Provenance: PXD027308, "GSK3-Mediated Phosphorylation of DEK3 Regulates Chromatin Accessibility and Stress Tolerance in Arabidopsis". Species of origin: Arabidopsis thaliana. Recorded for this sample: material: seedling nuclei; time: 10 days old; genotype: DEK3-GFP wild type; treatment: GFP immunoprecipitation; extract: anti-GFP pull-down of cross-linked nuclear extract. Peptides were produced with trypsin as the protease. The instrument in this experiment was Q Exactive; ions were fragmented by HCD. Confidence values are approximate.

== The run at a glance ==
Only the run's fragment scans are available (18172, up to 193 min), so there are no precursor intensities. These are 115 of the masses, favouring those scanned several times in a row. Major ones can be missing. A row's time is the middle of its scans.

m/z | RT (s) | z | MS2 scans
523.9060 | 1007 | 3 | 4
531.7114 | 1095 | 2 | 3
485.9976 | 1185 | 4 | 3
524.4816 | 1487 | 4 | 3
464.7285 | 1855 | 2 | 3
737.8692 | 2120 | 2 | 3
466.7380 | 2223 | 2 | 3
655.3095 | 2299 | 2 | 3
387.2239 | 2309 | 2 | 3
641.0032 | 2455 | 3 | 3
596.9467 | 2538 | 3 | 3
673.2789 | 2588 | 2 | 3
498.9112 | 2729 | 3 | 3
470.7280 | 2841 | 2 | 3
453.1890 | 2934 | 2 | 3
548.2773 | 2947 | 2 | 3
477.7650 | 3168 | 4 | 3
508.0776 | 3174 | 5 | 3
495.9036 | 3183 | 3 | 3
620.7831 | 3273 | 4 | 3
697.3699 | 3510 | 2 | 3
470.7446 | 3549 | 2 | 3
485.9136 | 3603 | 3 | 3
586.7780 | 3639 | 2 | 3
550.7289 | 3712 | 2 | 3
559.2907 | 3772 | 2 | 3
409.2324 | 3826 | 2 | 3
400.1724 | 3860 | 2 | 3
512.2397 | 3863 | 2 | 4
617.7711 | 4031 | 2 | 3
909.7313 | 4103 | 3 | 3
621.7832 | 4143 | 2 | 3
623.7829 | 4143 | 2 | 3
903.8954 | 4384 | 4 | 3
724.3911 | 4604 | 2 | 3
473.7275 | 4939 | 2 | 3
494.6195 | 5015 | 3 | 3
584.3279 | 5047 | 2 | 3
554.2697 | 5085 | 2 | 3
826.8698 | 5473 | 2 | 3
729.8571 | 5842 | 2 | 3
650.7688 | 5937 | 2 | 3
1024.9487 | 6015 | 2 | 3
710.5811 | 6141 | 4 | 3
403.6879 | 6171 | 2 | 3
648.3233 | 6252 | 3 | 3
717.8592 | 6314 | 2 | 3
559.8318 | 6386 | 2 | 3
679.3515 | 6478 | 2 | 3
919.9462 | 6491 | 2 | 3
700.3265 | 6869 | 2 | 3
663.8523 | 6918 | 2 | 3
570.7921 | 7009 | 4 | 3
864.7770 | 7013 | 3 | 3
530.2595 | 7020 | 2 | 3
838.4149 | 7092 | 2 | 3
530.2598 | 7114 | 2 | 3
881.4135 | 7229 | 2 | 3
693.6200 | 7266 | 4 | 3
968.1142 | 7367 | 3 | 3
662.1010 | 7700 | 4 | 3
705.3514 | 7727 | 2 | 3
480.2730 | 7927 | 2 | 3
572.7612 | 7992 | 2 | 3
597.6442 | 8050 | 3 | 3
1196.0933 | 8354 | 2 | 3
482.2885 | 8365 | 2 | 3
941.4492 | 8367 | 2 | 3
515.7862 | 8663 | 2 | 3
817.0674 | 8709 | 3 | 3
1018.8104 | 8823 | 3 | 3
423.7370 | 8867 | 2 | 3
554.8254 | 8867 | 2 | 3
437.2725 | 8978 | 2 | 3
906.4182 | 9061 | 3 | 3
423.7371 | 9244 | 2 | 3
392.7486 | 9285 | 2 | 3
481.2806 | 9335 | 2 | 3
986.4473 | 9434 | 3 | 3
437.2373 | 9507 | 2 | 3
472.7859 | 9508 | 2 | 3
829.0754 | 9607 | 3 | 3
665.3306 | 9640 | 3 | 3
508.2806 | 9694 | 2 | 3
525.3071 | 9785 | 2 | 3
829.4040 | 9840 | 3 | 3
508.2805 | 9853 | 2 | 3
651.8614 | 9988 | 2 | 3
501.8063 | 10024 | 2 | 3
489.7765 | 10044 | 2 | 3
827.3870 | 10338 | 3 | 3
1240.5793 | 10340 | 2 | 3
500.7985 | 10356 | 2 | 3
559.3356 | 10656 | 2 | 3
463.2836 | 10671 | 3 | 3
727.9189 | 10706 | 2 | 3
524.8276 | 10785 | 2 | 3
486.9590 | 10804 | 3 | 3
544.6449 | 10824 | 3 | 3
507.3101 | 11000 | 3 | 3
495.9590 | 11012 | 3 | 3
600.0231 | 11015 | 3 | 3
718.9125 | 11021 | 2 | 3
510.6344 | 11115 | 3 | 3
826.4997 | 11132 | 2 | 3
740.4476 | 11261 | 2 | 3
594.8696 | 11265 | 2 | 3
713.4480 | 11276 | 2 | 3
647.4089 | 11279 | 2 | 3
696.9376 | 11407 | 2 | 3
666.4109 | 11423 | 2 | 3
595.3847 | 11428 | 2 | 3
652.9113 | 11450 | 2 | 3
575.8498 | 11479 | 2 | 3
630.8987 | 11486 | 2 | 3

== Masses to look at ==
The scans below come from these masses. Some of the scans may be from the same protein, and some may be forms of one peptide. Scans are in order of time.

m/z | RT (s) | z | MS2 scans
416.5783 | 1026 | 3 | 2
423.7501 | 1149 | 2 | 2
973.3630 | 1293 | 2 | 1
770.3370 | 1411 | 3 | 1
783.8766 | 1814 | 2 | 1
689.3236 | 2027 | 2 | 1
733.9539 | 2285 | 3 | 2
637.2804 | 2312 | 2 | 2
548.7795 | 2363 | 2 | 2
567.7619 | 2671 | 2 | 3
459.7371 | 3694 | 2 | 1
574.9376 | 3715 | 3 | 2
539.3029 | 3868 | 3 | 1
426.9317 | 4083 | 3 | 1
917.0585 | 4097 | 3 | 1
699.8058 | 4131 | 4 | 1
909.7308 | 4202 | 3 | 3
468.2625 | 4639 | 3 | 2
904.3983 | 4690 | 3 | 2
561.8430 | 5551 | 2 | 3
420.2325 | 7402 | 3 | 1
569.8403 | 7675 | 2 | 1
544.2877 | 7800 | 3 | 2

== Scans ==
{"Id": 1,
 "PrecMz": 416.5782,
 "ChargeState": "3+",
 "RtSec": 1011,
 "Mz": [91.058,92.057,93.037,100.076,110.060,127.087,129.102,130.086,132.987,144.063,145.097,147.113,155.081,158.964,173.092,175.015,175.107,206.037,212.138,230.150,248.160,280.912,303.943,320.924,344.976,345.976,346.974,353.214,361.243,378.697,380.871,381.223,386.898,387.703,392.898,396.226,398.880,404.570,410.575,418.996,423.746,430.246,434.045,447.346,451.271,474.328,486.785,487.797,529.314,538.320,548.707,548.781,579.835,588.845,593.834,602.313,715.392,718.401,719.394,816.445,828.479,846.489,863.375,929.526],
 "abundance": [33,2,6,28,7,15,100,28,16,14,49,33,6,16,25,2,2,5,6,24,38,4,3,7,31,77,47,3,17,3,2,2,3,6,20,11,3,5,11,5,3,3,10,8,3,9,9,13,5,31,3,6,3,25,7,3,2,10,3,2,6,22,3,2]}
Top candidate: ATTKKEDIITK, probability 0.99
Peaks accounted for:
y1	147.113
y2	248.160
y3	361.243
y4	474.328
y6	718.401
y7	846.489
y7++	423.746
y8++	487.797
y9++	538.320
y10++	588.845
y10+++	392.898
b2	173.092
b7++	387.703
y1-H2O	129.102
y1-NH3	130.086
y2-H2O	230.150
y7-H2O	828.479
y9-H2O++	529.314
y10-H2O++	579.835
b2-H2O	155.081
b7-H2O++	378.697
a2	145.097
parent-H2O+++	410.575

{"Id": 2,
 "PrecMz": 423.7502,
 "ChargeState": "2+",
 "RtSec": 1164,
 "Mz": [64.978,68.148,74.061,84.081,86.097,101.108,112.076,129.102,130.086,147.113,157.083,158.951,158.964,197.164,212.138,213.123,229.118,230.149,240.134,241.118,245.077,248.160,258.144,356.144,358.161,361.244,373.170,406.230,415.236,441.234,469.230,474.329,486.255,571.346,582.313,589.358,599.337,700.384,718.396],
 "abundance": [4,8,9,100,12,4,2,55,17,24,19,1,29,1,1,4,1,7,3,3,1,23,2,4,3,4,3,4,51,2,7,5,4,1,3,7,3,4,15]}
Relative to scan 1, the neutral mass is about 401.23 Da lighter. Shared peaks include scan 1's y1, y2, y3, y4 and y6.
Top candidate: KEDIITK, probability 0.99
Peaks accounted for:
y1	147.113
y2	248.160
y3	361.244
y4	474.329
y5	589.358
y6	718.396
b2	258.144
b3	373.170
b4	486.255
b5	599.337
b6	700.384
y1-H2O	129.102
y1-NH3	130.086
y5-H2O	571.346
b2-H2O	240.134
b2-NH3	241.118
b3-NH3	356.144
b4-NH3	469.230
b5-NH3	582.313
a1	101.108
a2	230.149
parent-NH3++	415.236
internal-DI	229.118
internal-ED	245.077
internal-EDI	358.161
T immonium	74.061
K-NH3 immonium	84.081
L/I immonium	86.097

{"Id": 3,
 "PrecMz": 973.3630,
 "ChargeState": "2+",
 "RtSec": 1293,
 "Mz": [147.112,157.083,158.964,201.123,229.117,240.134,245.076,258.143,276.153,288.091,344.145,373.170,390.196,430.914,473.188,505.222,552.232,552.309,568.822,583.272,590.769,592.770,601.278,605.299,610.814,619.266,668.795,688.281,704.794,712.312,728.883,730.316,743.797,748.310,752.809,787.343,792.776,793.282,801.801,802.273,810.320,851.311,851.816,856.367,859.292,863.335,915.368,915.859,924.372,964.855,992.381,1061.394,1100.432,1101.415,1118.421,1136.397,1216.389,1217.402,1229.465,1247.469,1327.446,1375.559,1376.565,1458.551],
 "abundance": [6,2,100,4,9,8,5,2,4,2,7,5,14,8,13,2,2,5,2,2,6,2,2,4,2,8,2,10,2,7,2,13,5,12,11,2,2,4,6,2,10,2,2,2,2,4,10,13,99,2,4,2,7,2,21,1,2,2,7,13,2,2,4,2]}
Top candidate: VEDEKEGS[+79.9663]EDENDNEK, probability 0.99
Peaks accounted for:
y1	147.112
y2	276.153
y3	390.196
y4	505.222
y5	619.266
y6	748.310
y7	863.335
y8	992.381
y10	1216.389
y13++	801.801
y14++	859.292
b2	229.117
b3	344.145
b4	473.188
b5	601.278
b6	730.316
b7	787.343
b11	1327.446
y2-H2O	258.143
y3-NH3	373.170
y9-H3PO4	1061.394
y10-H3PO4	1118.421
y11-H3PO4	1247.469
y12-H3PO4	1375.559
y12-H3PO4++	688.281
y13-H3PO4++	752.809
y13-H2O++	792.776
y13-NH3++	793.282
y14-H3PO4++	810.320
b5-H2O	583.272
b6-H2O	712.312
b8-H3PO4	856.367
b10-H3PO4	1100.432
b11-H3PO4	1229.465
b13-H3PO4	1458.551
b15-H3PO4++	851.311
a2	201.123
parent-H3PO4++	924.372
parent-NH3++	964.855
internal-ED	245.076
b15-H3PO4++ iso1	851.816
y10 iso1	1217.402
y12-H3PO4 iso1	1376.565

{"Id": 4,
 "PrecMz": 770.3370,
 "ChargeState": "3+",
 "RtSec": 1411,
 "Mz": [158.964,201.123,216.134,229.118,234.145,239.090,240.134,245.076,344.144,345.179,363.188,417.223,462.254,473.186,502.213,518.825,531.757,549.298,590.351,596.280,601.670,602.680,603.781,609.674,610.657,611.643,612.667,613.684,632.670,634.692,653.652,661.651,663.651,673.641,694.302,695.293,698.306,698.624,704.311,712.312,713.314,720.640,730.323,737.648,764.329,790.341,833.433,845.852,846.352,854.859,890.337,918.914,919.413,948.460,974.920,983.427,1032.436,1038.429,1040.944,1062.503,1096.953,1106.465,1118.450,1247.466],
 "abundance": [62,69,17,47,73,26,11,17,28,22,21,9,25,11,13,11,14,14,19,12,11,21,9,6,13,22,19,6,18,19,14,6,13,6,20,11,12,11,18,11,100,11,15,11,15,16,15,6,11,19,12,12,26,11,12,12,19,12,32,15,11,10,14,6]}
Against scan 3, this peptide measures about 363.28 Da heavier. Shared peaks include that scan's b2, b3, b4 and b6. Shifted by that mass, divided by the ion's charge: scan 3's y13++ to 983.427 (y17++ here), y14++ to 1040.944 (y18++ here).
Top candidate: VEDEKEGSEDENDNEKVESK, probability 0.99
Peaks accounted for:
y2	234.145
y3	363.188
y4	462.254
y5	590.351
y7	833.433
y7++	417.223
y8	948.460
y9	1062.503
y9++	531.757
y10++	596.280
y14++	790.341
y15++	854.859
y16++	918.914
y17++	983.427
y18++	1040.944
y18+++	694.302
b2	229.118
b3	344.144
b4	473.186
b6	730.323
b9++	502.213
b10	1118.450
b18++	1038.429
y2-H2O	216.134
y3-H2O	345.179
y15-H2O++	845.852
y15-NH3++	846.352
y17-NH3++	974.920
y18-NH3++	1032.436
y19-NH3++	1096.953
b6-H2O	712.312
a2	201.123
parent-H2O+++	764.329
internal-ED	245.076
y16++ iso1	919.413

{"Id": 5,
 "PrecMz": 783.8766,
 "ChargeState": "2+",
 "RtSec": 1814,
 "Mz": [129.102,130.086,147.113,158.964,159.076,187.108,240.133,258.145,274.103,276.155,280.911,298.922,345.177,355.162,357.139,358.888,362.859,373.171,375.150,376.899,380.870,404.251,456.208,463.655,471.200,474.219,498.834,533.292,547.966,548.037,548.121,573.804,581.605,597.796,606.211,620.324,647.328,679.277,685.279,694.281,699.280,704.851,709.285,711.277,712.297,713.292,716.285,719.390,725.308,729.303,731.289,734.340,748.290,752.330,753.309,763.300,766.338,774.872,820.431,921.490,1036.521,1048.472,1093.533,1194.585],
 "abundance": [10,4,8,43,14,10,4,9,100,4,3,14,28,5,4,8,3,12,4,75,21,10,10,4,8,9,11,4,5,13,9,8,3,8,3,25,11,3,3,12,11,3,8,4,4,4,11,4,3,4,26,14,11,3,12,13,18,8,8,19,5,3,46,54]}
Top candidate: TGDVTGDTTVSEKEK, probability 0.99
Peaks accounted for:
y1	147.113
y2	276.155
y3	404.251
y4	533.292
y5	620.324
y6	719.390
y8	921.490
y9	1036.521
y10	1093.533
y11	1194.585
y11++	597.796
y12++	647.328
b2	159.076
b3	274.103
b4	373.171
b5	474.219
y1-H2O	129.102
y1-NH3	130.086
y2-H2O	258.145
b4-H2O	355.162
b5-H2O	456.208
b8-H2O	729.303
a4	345.177
parent-H2O++	774.872
internal-VS	187.108
internal-TGDT	375.150

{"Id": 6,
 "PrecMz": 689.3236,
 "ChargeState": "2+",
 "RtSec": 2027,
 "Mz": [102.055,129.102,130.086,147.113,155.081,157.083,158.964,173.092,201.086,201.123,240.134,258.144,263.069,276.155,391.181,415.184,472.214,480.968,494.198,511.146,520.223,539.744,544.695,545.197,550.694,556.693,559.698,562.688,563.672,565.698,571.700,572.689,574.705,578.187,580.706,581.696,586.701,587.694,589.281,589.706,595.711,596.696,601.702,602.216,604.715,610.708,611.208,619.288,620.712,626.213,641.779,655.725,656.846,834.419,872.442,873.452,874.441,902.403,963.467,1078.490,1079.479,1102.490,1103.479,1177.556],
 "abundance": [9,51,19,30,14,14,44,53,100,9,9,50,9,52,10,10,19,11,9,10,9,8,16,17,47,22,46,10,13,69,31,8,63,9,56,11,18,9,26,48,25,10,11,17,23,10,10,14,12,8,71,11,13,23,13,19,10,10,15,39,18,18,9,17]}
Top candidate: AEVDESKVEDEK, probability 0.99
Peaks accounted for:
y1	147.113
y2	276.155
y3	391.181
y4	520.223
y5	619.288
y7	834.419
y8	963.467
y9	1078.490
y9++	539.744
y10	1177.556
y10++	589.281
b2	201.086
b4	415.184
b10	1102.490
y1-H2O	129.102
y1-NH3	130.086
y2-H2O	258.144
a2	173.092
E immonium	102.055

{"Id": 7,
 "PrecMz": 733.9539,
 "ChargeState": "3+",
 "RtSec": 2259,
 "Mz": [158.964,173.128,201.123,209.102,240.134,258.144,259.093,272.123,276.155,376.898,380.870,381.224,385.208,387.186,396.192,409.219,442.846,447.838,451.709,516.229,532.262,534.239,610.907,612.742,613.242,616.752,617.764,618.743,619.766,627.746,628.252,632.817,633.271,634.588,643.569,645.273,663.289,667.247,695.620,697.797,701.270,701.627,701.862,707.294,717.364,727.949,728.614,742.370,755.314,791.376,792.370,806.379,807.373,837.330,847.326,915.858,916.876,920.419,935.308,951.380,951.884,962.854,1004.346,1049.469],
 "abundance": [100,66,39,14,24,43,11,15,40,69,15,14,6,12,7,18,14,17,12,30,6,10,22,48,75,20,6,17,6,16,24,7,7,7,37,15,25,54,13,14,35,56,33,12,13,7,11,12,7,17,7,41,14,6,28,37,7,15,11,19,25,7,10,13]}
Top candidate: SLAHS[+79.9663]DDESEEEKEEEEK, probability 0.95
Peaks accounted for:
y2	276.155
y4	534.239
y5	663.289
y6	791.376
y6++	396.192
y7	920.419
y8	1049.469
y10++	633.271
y11++	697.797
y12++	755.314
y15+++	643.569
y16+++	667.247
b2	201.123
b4	409.219
b8	935.308
b16++	962.854
y2-H2O	258.144
y3-H2O	387.186
y4-H2O	516.229
y5-H2O	645.273
y7-H2O++	451.709
y14-H3PO4++	847.326
y15-H3PO4++	915.858
y16-H3PO4++	951.380
b8-H3PO4	837.330
b9-H2O	1004.346
a2	173.128
a4	381.224
parent-H2O+++	727.949
y16-H3PO4++ iso1	951.884

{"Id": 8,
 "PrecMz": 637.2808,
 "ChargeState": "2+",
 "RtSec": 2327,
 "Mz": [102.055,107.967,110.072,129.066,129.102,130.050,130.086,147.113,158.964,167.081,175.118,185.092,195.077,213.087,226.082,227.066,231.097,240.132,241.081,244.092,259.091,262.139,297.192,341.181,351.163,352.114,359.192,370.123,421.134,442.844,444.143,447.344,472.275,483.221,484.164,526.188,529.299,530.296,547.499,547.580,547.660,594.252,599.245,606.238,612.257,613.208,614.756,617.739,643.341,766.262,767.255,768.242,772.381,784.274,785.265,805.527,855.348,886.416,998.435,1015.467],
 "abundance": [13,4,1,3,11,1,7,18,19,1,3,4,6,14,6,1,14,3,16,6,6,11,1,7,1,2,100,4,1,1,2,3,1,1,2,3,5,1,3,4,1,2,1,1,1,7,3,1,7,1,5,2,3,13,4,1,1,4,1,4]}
Top candidate: EEENENGIPDK, probability 0.99
Peaks accounted for:
y1	147.113
y2	262.139
y3	359.192
y4	472.275
y5	529.299
y6	643.341
y7	772.381
y8	886.416
y9	1015.467
b2	259.091
y1-H2O	129.102
y1-NH3	130.086
y3-H2O	341.181
y9-NH3	998.435
b2-H2O	241.081
b3-H2O	370.123
b4-H2O	484.164
b5-H2O	613.208
b7-H2O	784.274
a1	102.055
a2	231.097
internal-PD-CO	185.092
internal-PD	213.087
internal-EN-H2O	226.082
internal-EN	244.092

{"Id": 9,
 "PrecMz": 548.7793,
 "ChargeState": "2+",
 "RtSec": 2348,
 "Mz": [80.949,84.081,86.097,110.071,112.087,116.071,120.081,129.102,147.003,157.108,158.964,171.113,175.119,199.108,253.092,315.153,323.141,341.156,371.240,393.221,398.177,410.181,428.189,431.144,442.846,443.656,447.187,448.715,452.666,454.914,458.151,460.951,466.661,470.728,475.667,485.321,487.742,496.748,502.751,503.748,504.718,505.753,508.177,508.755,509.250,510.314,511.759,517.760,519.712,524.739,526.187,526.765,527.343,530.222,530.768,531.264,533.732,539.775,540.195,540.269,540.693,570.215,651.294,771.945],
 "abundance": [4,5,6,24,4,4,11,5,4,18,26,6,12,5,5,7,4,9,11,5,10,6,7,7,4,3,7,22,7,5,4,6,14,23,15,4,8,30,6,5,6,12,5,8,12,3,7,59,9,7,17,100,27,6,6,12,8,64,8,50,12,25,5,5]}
Top candidate: none found

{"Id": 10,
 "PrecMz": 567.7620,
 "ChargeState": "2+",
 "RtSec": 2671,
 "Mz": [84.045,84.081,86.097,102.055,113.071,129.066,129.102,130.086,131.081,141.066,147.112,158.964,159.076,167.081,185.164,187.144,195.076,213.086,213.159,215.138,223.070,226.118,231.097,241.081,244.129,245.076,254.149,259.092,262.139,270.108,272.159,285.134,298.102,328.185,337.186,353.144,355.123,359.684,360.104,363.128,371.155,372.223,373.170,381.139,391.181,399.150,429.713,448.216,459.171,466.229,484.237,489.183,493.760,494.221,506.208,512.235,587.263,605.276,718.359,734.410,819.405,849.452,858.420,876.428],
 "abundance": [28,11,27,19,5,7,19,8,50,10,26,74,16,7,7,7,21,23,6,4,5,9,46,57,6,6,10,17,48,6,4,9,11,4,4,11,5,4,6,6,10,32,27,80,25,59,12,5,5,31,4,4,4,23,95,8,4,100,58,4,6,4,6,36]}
Top candidate: EEGTLVDEDK, probability 0.99
Peaks accounted for:
y1	147.112
y2	262.139
y3	391.181
y4	506.208
y5	605.276
y6	718.359
y6++	359.684
y7	819.405
y8	876.428
b2	259.092
y1-H2O	129.102
y1-NH3	130.086
y2-H2O	244.129
y3-H2O	373.170
y4-NH3	489.183
y5-H2O	587.263
y8-H2O	858.420
y8-H2O++	429.713
b2-H2O	241.081
b3-H2O	298.102
b4-H2O	399.150
b5-H2O	512.235
a1	102.055
a2	231.097
internal-GT-CO	131.081
internal-GT-H2O	141.066
internal-GT	159.076
internal-LV-CO	185.164
internal-TL-CO	187.144
internal-LV	213.159
internal-TL	215.138
internal-DE	245.076
internal-GTL-H2O	254.149
internal-GTL	272.159
internal-LVD	328.185
internal-DED	360.104
internal-VDED	459.171
E-H2O immonium	84.045
K-NH3 immonium	84.081
L/I immonium	86.097

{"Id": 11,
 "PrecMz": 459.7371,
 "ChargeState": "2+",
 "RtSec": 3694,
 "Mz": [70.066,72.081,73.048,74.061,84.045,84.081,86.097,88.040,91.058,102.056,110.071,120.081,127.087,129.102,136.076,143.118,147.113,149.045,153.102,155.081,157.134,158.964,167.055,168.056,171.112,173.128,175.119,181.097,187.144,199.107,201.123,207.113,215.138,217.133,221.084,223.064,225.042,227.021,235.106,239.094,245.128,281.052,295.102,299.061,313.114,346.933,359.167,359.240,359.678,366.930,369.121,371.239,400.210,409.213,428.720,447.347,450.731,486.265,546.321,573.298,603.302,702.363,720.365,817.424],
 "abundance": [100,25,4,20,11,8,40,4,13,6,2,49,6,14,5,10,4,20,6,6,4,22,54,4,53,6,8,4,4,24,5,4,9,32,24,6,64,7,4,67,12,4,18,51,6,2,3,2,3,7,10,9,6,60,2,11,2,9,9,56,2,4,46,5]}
Top candidate: TPFSDRPV, probability 0.99
Peaks accounted for:
y2	215.138
y3	371.239
y4	486.265
y5	573.298
y6	720.365
y7	817.424
y7++	409.213
b2	199.107
y7-H2O++	400.210
b2-H2O	181.097
a1	74.061
a2	171.112
parent-H2O++	450.731
internal-FS-CO	207.113
internal-PF-CO	217.133
internal-FS	235.106
internal-PF	245.128
internal-SDR	359.167
P immonium	70.066
V immonium	72.081
D immonium	88.040
F immonium	120.081

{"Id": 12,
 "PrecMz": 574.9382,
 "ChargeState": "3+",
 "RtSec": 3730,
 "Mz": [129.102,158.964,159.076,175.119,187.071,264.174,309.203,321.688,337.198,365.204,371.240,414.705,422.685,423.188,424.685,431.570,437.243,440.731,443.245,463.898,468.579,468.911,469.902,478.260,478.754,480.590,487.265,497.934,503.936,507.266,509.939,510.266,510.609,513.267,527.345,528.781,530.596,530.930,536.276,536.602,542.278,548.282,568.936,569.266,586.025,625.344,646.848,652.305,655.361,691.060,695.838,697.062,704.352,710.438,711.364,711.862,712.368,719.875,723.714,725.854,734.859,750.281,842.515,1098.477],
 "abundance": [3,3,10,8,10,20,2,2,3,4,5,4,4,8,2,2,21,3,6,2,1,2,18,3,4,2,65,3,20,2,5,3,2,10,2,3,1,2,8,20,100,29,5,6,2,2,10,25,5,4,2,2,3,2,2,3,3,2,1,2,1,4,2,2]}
Top candidate: DAEPRT[+79.9663]PFSDRPVR, probability 0.99
Peaks accounted for:
y1	175.119
y3	371.240
y4	527.345
y4++	264.174
y5++	321.688
y6++	365.204
y8++	487.265
y11++	704.352
y11+++	469.902
b2	187.071
b5	569.266
b6	750.281
y5-NH3	625.344
y6-NH3	712.368
y8-H2O++	478.260
y8-NH3++	478.754
y9-H3PO4++	528.781
y11-H3PO4++	655.361
y11-NH3++	695.838
y12-H3PO4++	719.875
b6-H3PO4	652.305
b10-H3PO4	1098.477
b13-H3PO4++	725.854
a2	159.076
parent-H3PO4+++	542.278
parent-H2O+++	568.936

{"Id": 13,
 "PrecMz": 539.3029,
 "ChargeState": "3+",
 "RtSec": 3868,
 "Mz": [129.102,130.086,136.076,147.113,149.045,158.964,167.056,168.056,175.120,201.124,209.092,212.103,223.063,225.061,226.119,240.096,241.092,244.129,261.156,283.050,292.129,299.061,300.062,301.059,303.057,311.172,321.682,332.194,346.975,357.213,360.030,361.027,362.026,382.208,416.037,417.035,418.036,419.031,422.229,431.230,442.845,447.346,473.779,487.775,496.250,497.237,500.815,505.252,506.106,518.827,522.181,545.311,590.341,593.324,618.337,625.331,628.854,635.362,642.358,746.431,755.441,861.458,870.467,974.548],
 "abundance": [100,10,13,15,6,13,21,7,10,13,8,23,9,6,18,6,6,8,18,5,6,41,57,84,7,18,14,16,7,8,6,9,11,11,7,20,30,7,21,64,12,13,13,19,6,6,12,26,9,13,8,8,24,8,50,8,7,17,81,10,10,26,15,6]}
Top candidate: GRGAYLKDIPNVANK, probability 0.99
Peaks accounted for:
y1	147.113
y2	261.156
y3	332.194
y6	642.358
y6++	321.682
y7	755.441
y8	870.467
b5	505.252
b6	618.337
b7	746.431
b8	861.458
b8++	431.230
b9	974.548
b9++	487.775
b11++	593.324
y1-H2O	129.102
y1-NH3	130.086
y2-NH3	244.129
y6-NH3	625.331
y11-H2O++	628.854
b8-H2O++	422.229
a6	590.341
internal-GAY	292.129
internal-PNV	311.172
internal-LKD	357.213
internal-PNVA	382.208
internal-PNVAN	496.250
Y immonium	136.076

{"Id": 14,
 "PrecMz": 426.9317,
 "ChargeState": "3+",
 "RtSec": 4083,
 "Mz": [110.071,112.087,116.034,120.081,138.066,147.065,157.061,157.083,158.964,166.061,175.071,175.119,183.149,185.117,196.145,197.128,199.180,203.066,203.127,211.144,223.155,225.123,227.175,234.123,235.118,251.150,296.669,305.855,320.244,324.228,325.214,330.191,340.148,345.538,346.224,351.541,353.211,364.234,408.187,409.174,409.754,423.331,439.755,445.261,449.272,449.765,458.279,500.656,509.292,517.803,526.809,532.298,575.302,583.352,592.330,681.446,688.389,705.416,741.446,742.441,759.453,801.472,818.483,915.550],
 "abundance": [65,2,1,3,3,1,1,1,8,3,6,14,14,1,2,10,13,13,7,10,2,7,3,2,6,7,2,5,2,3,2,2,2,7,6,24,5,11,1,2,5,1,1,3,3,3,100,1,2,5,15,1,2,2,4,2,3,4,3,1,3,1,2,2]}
Top candidate: LLHPILFGGRR, probability 0.99
Peaks accounted for:
y1	175.119
y4	445.261
y5	592.330
y5++	296.669
y6	705.416
y6++	353.211
y7++	409.754
y8	915.550
y8++	458.279
y8+++	305.855
y9++	526.809
y9+++	351.541
y10++	583.352
b2	227.175
b3	364.234
y5-NH3	575.302
y6-NH3	688.389
y7-NH3	801.472
y8-NH3++	449.765
b3-H2O	346.224
a2	199.180
internal-PI-CO	183.149
internal-PI	211.144
internal-LH-CO	223.155
internal-HP	235.118
internal-LH	251.150
internal-PIL	324.228
H immonium	110.071
R-NH3 immonium	112.087
F immonium	120.081

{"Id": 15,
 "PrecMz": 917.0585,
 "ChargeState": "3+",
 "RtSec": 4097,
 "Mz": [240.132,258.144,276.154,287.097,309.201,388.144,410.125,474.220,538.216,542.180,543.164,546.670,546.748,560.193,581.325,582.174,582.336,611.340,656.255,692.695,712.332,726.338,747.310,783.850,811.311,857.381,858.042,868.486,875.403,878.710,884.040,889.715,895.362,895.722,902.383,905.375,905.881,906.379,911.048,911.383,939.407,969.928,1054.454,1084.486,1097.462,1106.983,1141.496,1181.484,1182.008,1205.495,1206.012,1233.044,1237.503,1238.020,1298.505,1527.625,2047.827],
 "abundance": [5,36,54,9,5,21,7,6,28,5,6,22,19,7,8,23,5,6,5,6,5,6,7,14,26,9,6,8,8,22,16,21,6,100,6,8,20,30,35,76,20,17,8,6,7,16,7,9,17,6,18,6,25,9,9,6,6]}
Top candidate: DGNTGDIKEEGTLVDEDKGTDM[+15.9949]DEK plus a sodium ion in place of a proton (+21.982 Da), site not determined, probability 0.40
Peaks accounted for:
y2	276.154
y4	538.216
y7	811.311
y8	939.407
y11	1298.505
y19++	1084.486
y24+++	878.710
b3	287.097
b4	388.144
b6	582.174
b14++	726.338
b15++	783.850
b17++	905.881
b18++	969.928
b23++	1237.503
y2-H2O	258.144
y4-CH4SO	474.220
y8-CH4SO	875.403
y13-NH3++	747.310
b21-H2O++	1097.462
parent-CH4SO+++	895.722
parent-H2O+++	911.048
parent-NH3+++	911.383
internal-NTGD[+21.9819]	410.125
b17++ iso1	906.379

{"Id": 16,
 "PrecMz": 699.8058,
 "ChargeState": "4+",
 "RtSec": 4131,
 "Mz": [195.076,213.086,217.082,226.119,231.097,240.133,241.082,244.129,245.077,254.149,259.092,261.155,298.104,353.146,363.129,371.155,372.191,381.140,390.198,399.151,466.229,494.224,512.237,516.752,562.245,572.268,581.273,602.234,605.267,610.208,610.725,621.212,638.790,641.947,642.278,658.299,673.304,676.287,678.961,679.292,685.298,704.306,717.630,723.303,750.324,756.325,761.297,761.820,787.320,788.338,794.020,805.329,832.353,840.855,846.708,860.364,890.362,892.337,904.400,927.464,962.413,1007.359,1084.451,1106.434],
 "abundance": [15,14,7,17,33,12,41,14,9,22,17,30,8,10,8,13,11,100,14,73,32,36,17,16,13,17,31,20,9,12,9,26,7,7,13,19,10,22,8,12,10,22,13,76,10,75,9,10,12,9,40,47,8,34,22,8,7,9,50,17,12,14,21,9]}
Top candidate: EEGTLVDEDKGTDMDEKVENGDENK, probability 0.99
Peaks accounted for:
y2	261.155
y3	390.198
y5	562.245
y6	676.287
y7	805.329
y8	904.400
y9++	516.752
y10++	581.273
y11++	638.790
y12++	704.306
y13++	761.820
y15++	840.855
y17++	962.413
y17+++	641.947
y19++	1084.451
y19+++	723.303
y20+++	756.325
y21+++	794.020
y23+++	846.708
b2	259.092
y2-NH3	244.129
y3-H2O	372.191
y7-H2O	787.320
y10-H2O++	572.268
b2-H2O	241.082
b3-H2O	298.104
b4-H2O	399.151
b5-H2O	512.237
a2	231.097
internal-TD	217.082
internal-DE	245.077
y17+++ iso1	642.278

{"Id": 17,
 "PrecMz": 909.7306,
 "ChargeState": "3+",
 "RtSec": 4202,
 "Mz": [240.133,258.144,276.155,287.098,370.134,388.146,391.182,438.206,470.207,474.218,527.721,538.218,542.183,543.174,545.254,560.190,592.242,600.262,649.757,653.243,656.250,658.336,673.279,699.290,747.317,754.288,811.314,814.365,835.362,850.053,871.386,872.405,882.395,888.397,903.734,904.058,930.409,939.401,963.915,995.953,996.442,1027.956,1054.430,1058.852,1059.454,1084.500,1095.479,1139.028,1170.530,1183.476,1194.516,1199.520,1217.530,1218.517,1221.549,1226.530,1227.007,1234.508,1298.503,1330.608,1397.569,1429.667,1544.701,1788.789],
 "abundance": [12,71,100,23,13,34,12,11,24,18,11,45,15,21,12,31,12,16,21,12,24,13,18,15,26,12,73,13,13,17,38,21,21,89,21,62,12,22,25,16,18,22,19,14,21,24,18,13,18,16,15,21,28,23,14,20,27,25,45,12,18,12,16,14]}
Top candidate: DGNTGDIKEEGTLVDEDKGTDM[+15.9949]DEK, probability 0.99
Peaks accounted for:
y2	276.155
y3	391.182
y4	538.218
y5	653.243
y6	754.288
y7	811.314
y8	939.401
y8++	470.207
y9	1054.430
y9++	527.721
y10	1183.476
y10++	592.242
y11	1298.503
y11++	649.757
y12	1397.569
y12++	699.290
y17++	963.915
y18++	1027.956
y19++	1084.500
y21++	1170.530
y22+++	814.365
y24+++	871.386
b3	287.098
b4	388.146
b6	560.190
b7	673.279
b9	930.409
b10	1059.454
b12	1217.530
b13	1330.608
b14	1429.667
b15	1544.701
b17	1788.789
b21++	1095.479
b23++	1226.530
y2-H2O	258.144
y4-CH4SO	474.218
y8-CH4SO++	438.206
y11-CH4SO	1234.508
y13-NH3++	747.317
y18-CH4SO++	995.953
b4-H2O	370.134
b6-H2O	542.183
b6-NH3	543.174
b7-NH3	656.250
b12-H2O	1199.520
b12-H2O++	600.262
parent-CH4SO+++	888.397
parent-H2O+++	903.734
parent-NH3+++	904.058

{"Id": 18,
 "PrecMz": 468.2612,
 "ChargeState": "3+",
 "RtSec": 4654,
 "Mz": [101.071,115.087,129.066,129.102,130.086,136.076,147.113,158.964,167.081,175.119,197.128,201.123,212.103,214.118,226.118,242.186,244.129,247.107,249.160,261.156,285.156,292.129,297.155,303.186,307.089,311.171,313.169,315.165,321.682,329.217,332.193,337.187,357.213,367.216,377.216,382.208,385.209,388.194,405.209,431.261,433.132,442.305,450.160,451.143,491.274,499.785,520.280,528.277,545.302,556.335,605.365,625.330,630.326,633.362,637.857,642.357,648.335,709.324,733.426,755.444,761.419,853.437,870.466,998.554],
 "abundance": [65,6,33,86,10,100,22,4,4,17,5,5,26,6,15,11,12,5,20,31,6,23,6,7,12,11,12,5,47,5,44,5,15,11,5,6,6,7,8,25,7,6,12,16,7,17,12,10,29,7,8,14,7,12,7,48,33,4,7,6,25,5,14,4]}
Relative to scan 13, the neutral mass is about 213.13 Da lighter. Shared peaks include scan 13's y1, y2, y3, y6, y6++, y7 and y8. Shifted by that mass: that scan's b5 to 292.129 (b3 here), b6 to 405.209 (b4 here), b8 to 648.335 (b6 here), b9 to 761.419 (b7 here).
Top candidate: GAYLKDIPNVANK, probability 0.99
Peaks accounted for:
y1	147.113
y2	261.156
y3	332.193
y4	431.261
y5	545.302
y6	642.357
y6++	321.682
y7	755.444
y8	870.466
y9	998.554
y9++	499.785
y11++	637.857
b2	129.066
b3	292.129
b4	405.209
b6	648.335
b7	761.419
y1-H2O	129.102
y1-NH3	130.086
y2-NH3	244.129
y3-NH3	315.165
y5-NH3	528.277
y6-NH3	625.330
y6-NH3++	313.169
y8-NH3	853.437
y9-NH3++	491.274
b6-H2O	630.326
a2	101.071
a4	377.216
a7	733.426
internal-PN	212.103
internal-NV	214.118
internal-LK	242.186
internal-NVA	285.156
internal-PNV	311.171
internal-LKD	357.213
internal-PNVA	382.208
internal-YLKD	520.280
Y immonium	136.076

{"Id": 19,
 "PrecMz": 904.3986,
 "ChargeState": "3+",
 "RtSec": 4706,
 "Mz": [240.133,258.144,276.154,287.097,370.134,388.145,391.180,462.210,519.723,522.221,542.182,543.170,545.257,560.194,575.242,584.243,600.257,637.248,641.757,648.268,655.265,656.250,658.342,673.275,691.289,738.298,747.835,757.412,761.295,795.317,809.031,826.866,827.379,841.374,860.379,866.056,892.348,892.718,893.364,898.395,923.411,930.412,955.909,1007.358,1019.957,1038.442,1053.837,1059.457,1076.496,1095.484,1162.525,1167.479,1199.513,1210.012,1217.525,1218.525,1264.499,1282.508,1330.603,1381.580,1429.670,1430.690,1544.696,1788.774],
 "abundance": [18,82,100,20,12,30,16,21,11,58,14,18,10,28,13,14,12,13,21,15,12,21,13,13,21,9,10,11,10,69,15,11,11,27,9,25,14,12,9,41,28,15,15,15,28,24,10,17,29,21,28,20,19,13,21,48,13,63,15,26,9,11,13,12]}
Against scan 17, this peptide measures about 16.00 Da lighter. Shared peaks include scan 17's b12, b13, b14, b15, b17, b21++, y2 and y3. Moved by the same mass, divided by the ion's charge: that scan's b23++ to 1218.525, y4 to 522.221, y5 to 637.248, y6 to 738.298, y7 to 795.317.
Top candidate: DGNTGDIKEEGTLVDEDKGTDMDEK, probability 0.99
Peaks accounted for:
y2	276.154
y3	391.180
y4	522.221
y5	637.248
y6	738.298
y7	795.317
y8	923.411
y8++	462.210
y9	1038.442
y9++	519.723
y10	1167.479
y10++	584.243
y11	1282.508
y11++	641.757
y12	1381.580
y12++	691.289
y13++	747.835
y15++	826.866
y17++	955.909
y18++	1019.957
y19++	1076.496
y21++	1162.525
y22+++	809.031
y24+++	866.056
b3	287.097
b4	388.145
b6	560.194
b7	673.275
b9	930.412
b10	1059.457
b12	1217.525
b13	1330.603
b14	1429.670
b15	1544.696
b17	1788.774
b21++	1095.484
b23++	1218.525
y2-H2O	258.144
y10-H2O++	575.242
y11-H2O	1264.499
b4-H2O	370.134
b6-H2O	542.182
b6-NH3	543.170
b7-H2O	655.265
b7-NH3	656.250
b12-H2O	1199.513
b12-H2O++	600.257
b23-NH3++	1210.012
parent-H2O+++	898.395

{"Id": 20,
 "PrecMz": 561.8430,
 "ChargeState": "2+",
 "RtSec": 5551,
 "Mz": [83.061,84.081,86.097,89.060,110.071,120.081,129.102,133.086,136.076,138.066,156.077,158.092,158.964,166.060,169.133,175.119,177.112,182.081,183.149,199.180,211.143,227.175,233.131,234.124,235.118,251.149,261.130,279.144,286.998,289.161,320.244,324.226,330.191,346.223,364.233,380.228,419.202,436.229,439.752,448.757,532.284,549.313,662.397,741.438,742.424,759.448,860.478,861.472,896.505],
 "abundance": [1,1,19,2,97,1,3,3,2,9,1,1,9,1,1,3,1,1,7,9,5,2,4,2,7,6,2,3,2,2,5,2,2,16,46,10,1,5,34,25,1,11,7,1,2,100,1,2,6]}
Against scan 14, the neutral mass is about 156.10 Da lighter. The peaks in common include scan 14's b2, b3 and y1. Moved by the same mass, divided by the ion's charge: scan 14's y4 to 289.161 (y3 here), y5 to 436.229 (y4 here), y6 to 549.313 (y5 here), y8 to 759.448 (y7 here), y8++ to 380.228 (y7++ here).
Top candidate: LLHPILFGGR, probability 0.99
Peaks accounted for:
y1	175.119
y3	289.161
y4	436.229
y5	549.313
y6	662.397
y7	759.448
y7++	380.228
y8	896.505
y8++	448.757
b2	227.175
b3	364.233
y1-NH3	158.092
y4-NH3	419.202
y5-NH3	532.284
y7-NH3	742.424
b3-H2O	346.223
a2	199.180
internal-PI-CO	183.149
internal-PI	211.143
internal-HP	235.118
internal-LH	251.149
internal-PIL	324.226
L/I immonium	86.097
H immonium	110.071
F immonium	120.081

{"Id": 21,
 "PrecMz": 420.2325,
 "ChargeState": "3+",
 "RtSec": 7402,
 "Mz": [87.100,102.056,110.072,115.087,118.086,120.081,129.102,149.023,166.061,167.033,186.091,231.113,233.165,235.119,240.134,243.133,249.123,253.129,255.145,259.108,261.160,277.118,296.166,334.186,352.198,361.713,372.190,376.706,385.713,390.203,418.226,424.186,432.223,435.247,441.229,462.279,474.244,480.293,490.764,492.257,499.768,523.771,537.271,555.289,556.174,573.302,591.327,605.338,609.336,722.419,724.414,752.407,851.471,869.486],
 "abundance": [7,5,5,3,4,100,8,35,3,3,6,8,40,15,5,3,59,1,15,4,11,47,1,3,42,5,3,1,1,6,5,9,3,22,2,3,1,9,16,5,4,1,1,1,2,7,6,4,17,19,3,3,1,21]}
Top candidate: LFEFLEKPHV, probability 0.99
Peaks accounted for:
y1	118.086
y2	255.145
y3	352.198
y4	480.293
y5	609.336
y6	722.419
y6++	361.713
y7	869.486
y7++	435.247
y8++	499.768
y9++	573.302
b2	261.160
b3	390.203
b4	537.271
y3-H2O	334.186
y4-H2O	462.279
y5-H2O	591.327
y5-H2O++	296.166
y7-H2O	851.471
y8-H2O++	490.764
b3-H2O	372.190
a2	233.165
internal-PH	235.119
internal-LE	243.133
internal-FE-CO	249.123
internal-FE-H2O	259.108
internal-FE	277.118
internal-FEF	424.186
internal-EKPH	492.257
E immonium	102.056
H immonium	110.072
F immonium	120.081

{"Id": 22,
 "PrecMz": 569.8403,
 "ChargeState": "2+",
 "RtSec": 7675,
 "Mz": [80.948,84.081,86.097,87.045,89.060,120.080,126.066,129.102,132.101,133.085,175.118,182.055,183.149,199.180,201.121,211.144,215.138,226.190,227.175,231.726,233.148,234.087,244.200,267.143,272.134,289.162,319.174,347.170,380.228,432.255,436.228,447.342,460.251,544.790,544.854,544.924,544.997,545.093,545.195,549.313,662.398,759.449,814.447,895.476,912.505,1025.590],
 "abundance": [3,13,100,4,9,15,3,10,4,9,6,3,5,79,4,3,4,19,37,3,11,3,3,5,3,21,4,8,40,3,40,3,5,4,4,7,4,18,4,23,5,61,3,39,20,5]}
Against scan 20, this peptide measures about 15.99 Da heavier. The peaks in common include scan 20's b2, y1, y3, y4, y5, y6 and y7. Shifted by that mass: scan 20's b3 to 380.228, y8 to 912.505.
Top candidate: LLH[+15.9949]PILFGGR, probability 0.90
Peaks accounted for:
y1	175.118
y3	289.162
y4	436.228
y5	549.313
y6	662.398
y7	759.449
y8	912.505
y9	1025.590
b2	227.175
b3	380.228
y3-NH3	272.134
y8-NH3	895.476
a2	199.180
internal-PI-CO	183.149
internal-PI	211.144
internal-LH[+15.9949]	267.143
L/I immonium	86.097
F immonium	120.080

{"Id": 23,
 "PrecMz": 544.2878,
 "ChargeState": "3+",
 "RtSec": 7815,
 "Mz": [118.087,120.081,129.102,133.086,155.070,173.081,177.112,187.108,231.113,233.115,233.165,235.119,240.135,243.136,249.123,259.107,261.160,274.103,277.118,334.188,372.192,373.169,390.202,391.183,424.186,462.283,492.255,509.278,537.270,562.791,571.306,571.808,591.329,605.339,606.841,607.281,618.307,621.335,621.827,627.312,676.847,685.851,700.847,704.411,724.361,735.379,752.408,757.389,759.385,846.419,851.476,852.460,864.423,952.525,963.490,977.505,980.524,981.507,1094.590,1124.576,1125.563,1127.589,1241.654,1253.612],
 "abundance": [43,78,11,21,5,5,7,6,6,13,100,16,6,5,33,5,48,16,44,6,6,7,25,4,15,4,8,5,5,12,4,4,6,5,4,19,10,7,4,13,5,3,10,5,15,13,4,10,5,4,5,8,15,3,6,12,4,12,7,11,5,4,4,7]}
Against scan 21, the neutral mass is about 372.17 Da heavier. Recurring here: scan 21's b2, b3, b4 and y1. Shifted by that mass: that scan's y2 to 627.312 (y6 here), y3 to 724.361 (y7 here), y4 to 852.460 (y8 here), y5 to 981.507 (y9 here), y6 to 1094.590 (y10 here).
Top candidate: LFEFLEKPHVTGDV, probability 0.99
Peaks accounted for:
y1	118.087
y2	233.115
y4	391.183
y6	627.312
y7	724.361
y8	852.460
y9	981.507
y10	1094.590
y11	1241.654
y11++	621.335
y12++	685.851
y13++	759.385
b2	261.160
b3	390.202
b4	537.270
b9++	571.306
b13++	757.389
y4-H2O	373.169
y9-H2O	963.490
y12-H2O++	676.847
b3-H2O	372.192
b9-NH3	1124.576
b9-NH3++	562.791
a2	233.165
a4	509.278
internal-PH	235.119
internal-LE	243.136
internal-FE-CO	249.123
internal-FE-H2O	259.107
internal-TGD	274.103
internal-FE	277.118
internal-PHV	334.188
internal-FEF	424.186
internal-KPHV	462.283
internal-EKPH	492.255
internal-PHVTGD	607.281
F immonium	120.081
b9++ iso1	571.808

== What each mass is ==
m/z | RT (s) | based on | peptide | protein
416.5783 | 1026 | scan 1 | ATTKKEDIITK | DEK3
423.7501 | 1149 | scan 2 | KEDIITK | DEK3
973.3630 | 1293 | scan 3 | VEDEKEGS[+79.9663]EDENDNEK | DEK3
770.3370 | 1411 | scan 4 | VEDEKEGSEDENDNEKVESK | DEK3
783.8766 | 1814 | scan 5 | TGDVTGDTTVSEKEK | DEK3
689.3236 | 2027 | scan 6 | AEVDESKVEDEK | DEK3
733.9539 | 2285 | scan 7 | SLAHS[+79.9663]DDESEEEKEEEEK | DEK3
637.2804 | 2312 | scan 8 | EEENENGIPDK | DEK3 (or a close relative)
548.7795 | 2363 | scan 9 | not assigned | -
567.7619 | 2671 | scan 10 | EEGTLVDEDK | DEK3
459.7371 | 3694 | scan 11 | TPFSDRPV | DEK3
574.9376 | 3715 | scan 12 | DAEPRT[+79.9663]PFSDRPVR | DEK3
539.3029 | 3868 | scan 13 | GRGAYLKDIPNVANK | DEK3
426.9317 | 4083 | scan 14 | LLHPILFGGRR | DEK3
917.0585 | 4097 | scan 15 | DGNTGDIKEEGTLVDEDKGTDM[+15.9949]DEK plus a sodium ion in place of a proton (+21.982 Da), site not determined (only a guess) | DEK3, if the peptide is right
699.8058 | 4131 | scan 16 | EEGTLVDEDKGTDMDEKVENGDENK | DEK3
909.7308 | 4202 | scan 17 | DGNTGDIKEEGTLVDEDKGTDM[+15.9949]DEK | DEK3
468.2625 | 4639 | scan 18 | GAYLKDIPNVANK | DEK3
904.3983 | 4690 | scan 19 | DGNTGDIKEEGTLVDEDKGTDMDEK | DEK3
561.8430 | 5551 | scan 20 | LLHPILFGGR | DEK3
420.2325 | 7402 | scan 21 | LFEFLEKPHV | DEK3
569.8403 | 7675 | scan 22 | LLH[+15.9949]PILFGGR | DEK3
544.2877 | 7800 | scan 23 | LFEFLEKPHVTGDV | DEK3

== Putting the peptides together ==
- Scans 1, 2, 3, 4, 5, 6, 7, 8, 10, 11, 12, 13, 14, 16, 17, 18, 19, 20, 21, 22 and 23: 19 peptides of DEK domain-containing chromatin-associated protein 3 (DEK3, Q9SUA1). These scans cover residues 175-207, 233-259, 308-321, 346-360, 372-382, 437-472, 515-532 and 546-556 of its 763 residues. 1 of the peptides could also come from a close relative. Scan 15 may belong here too.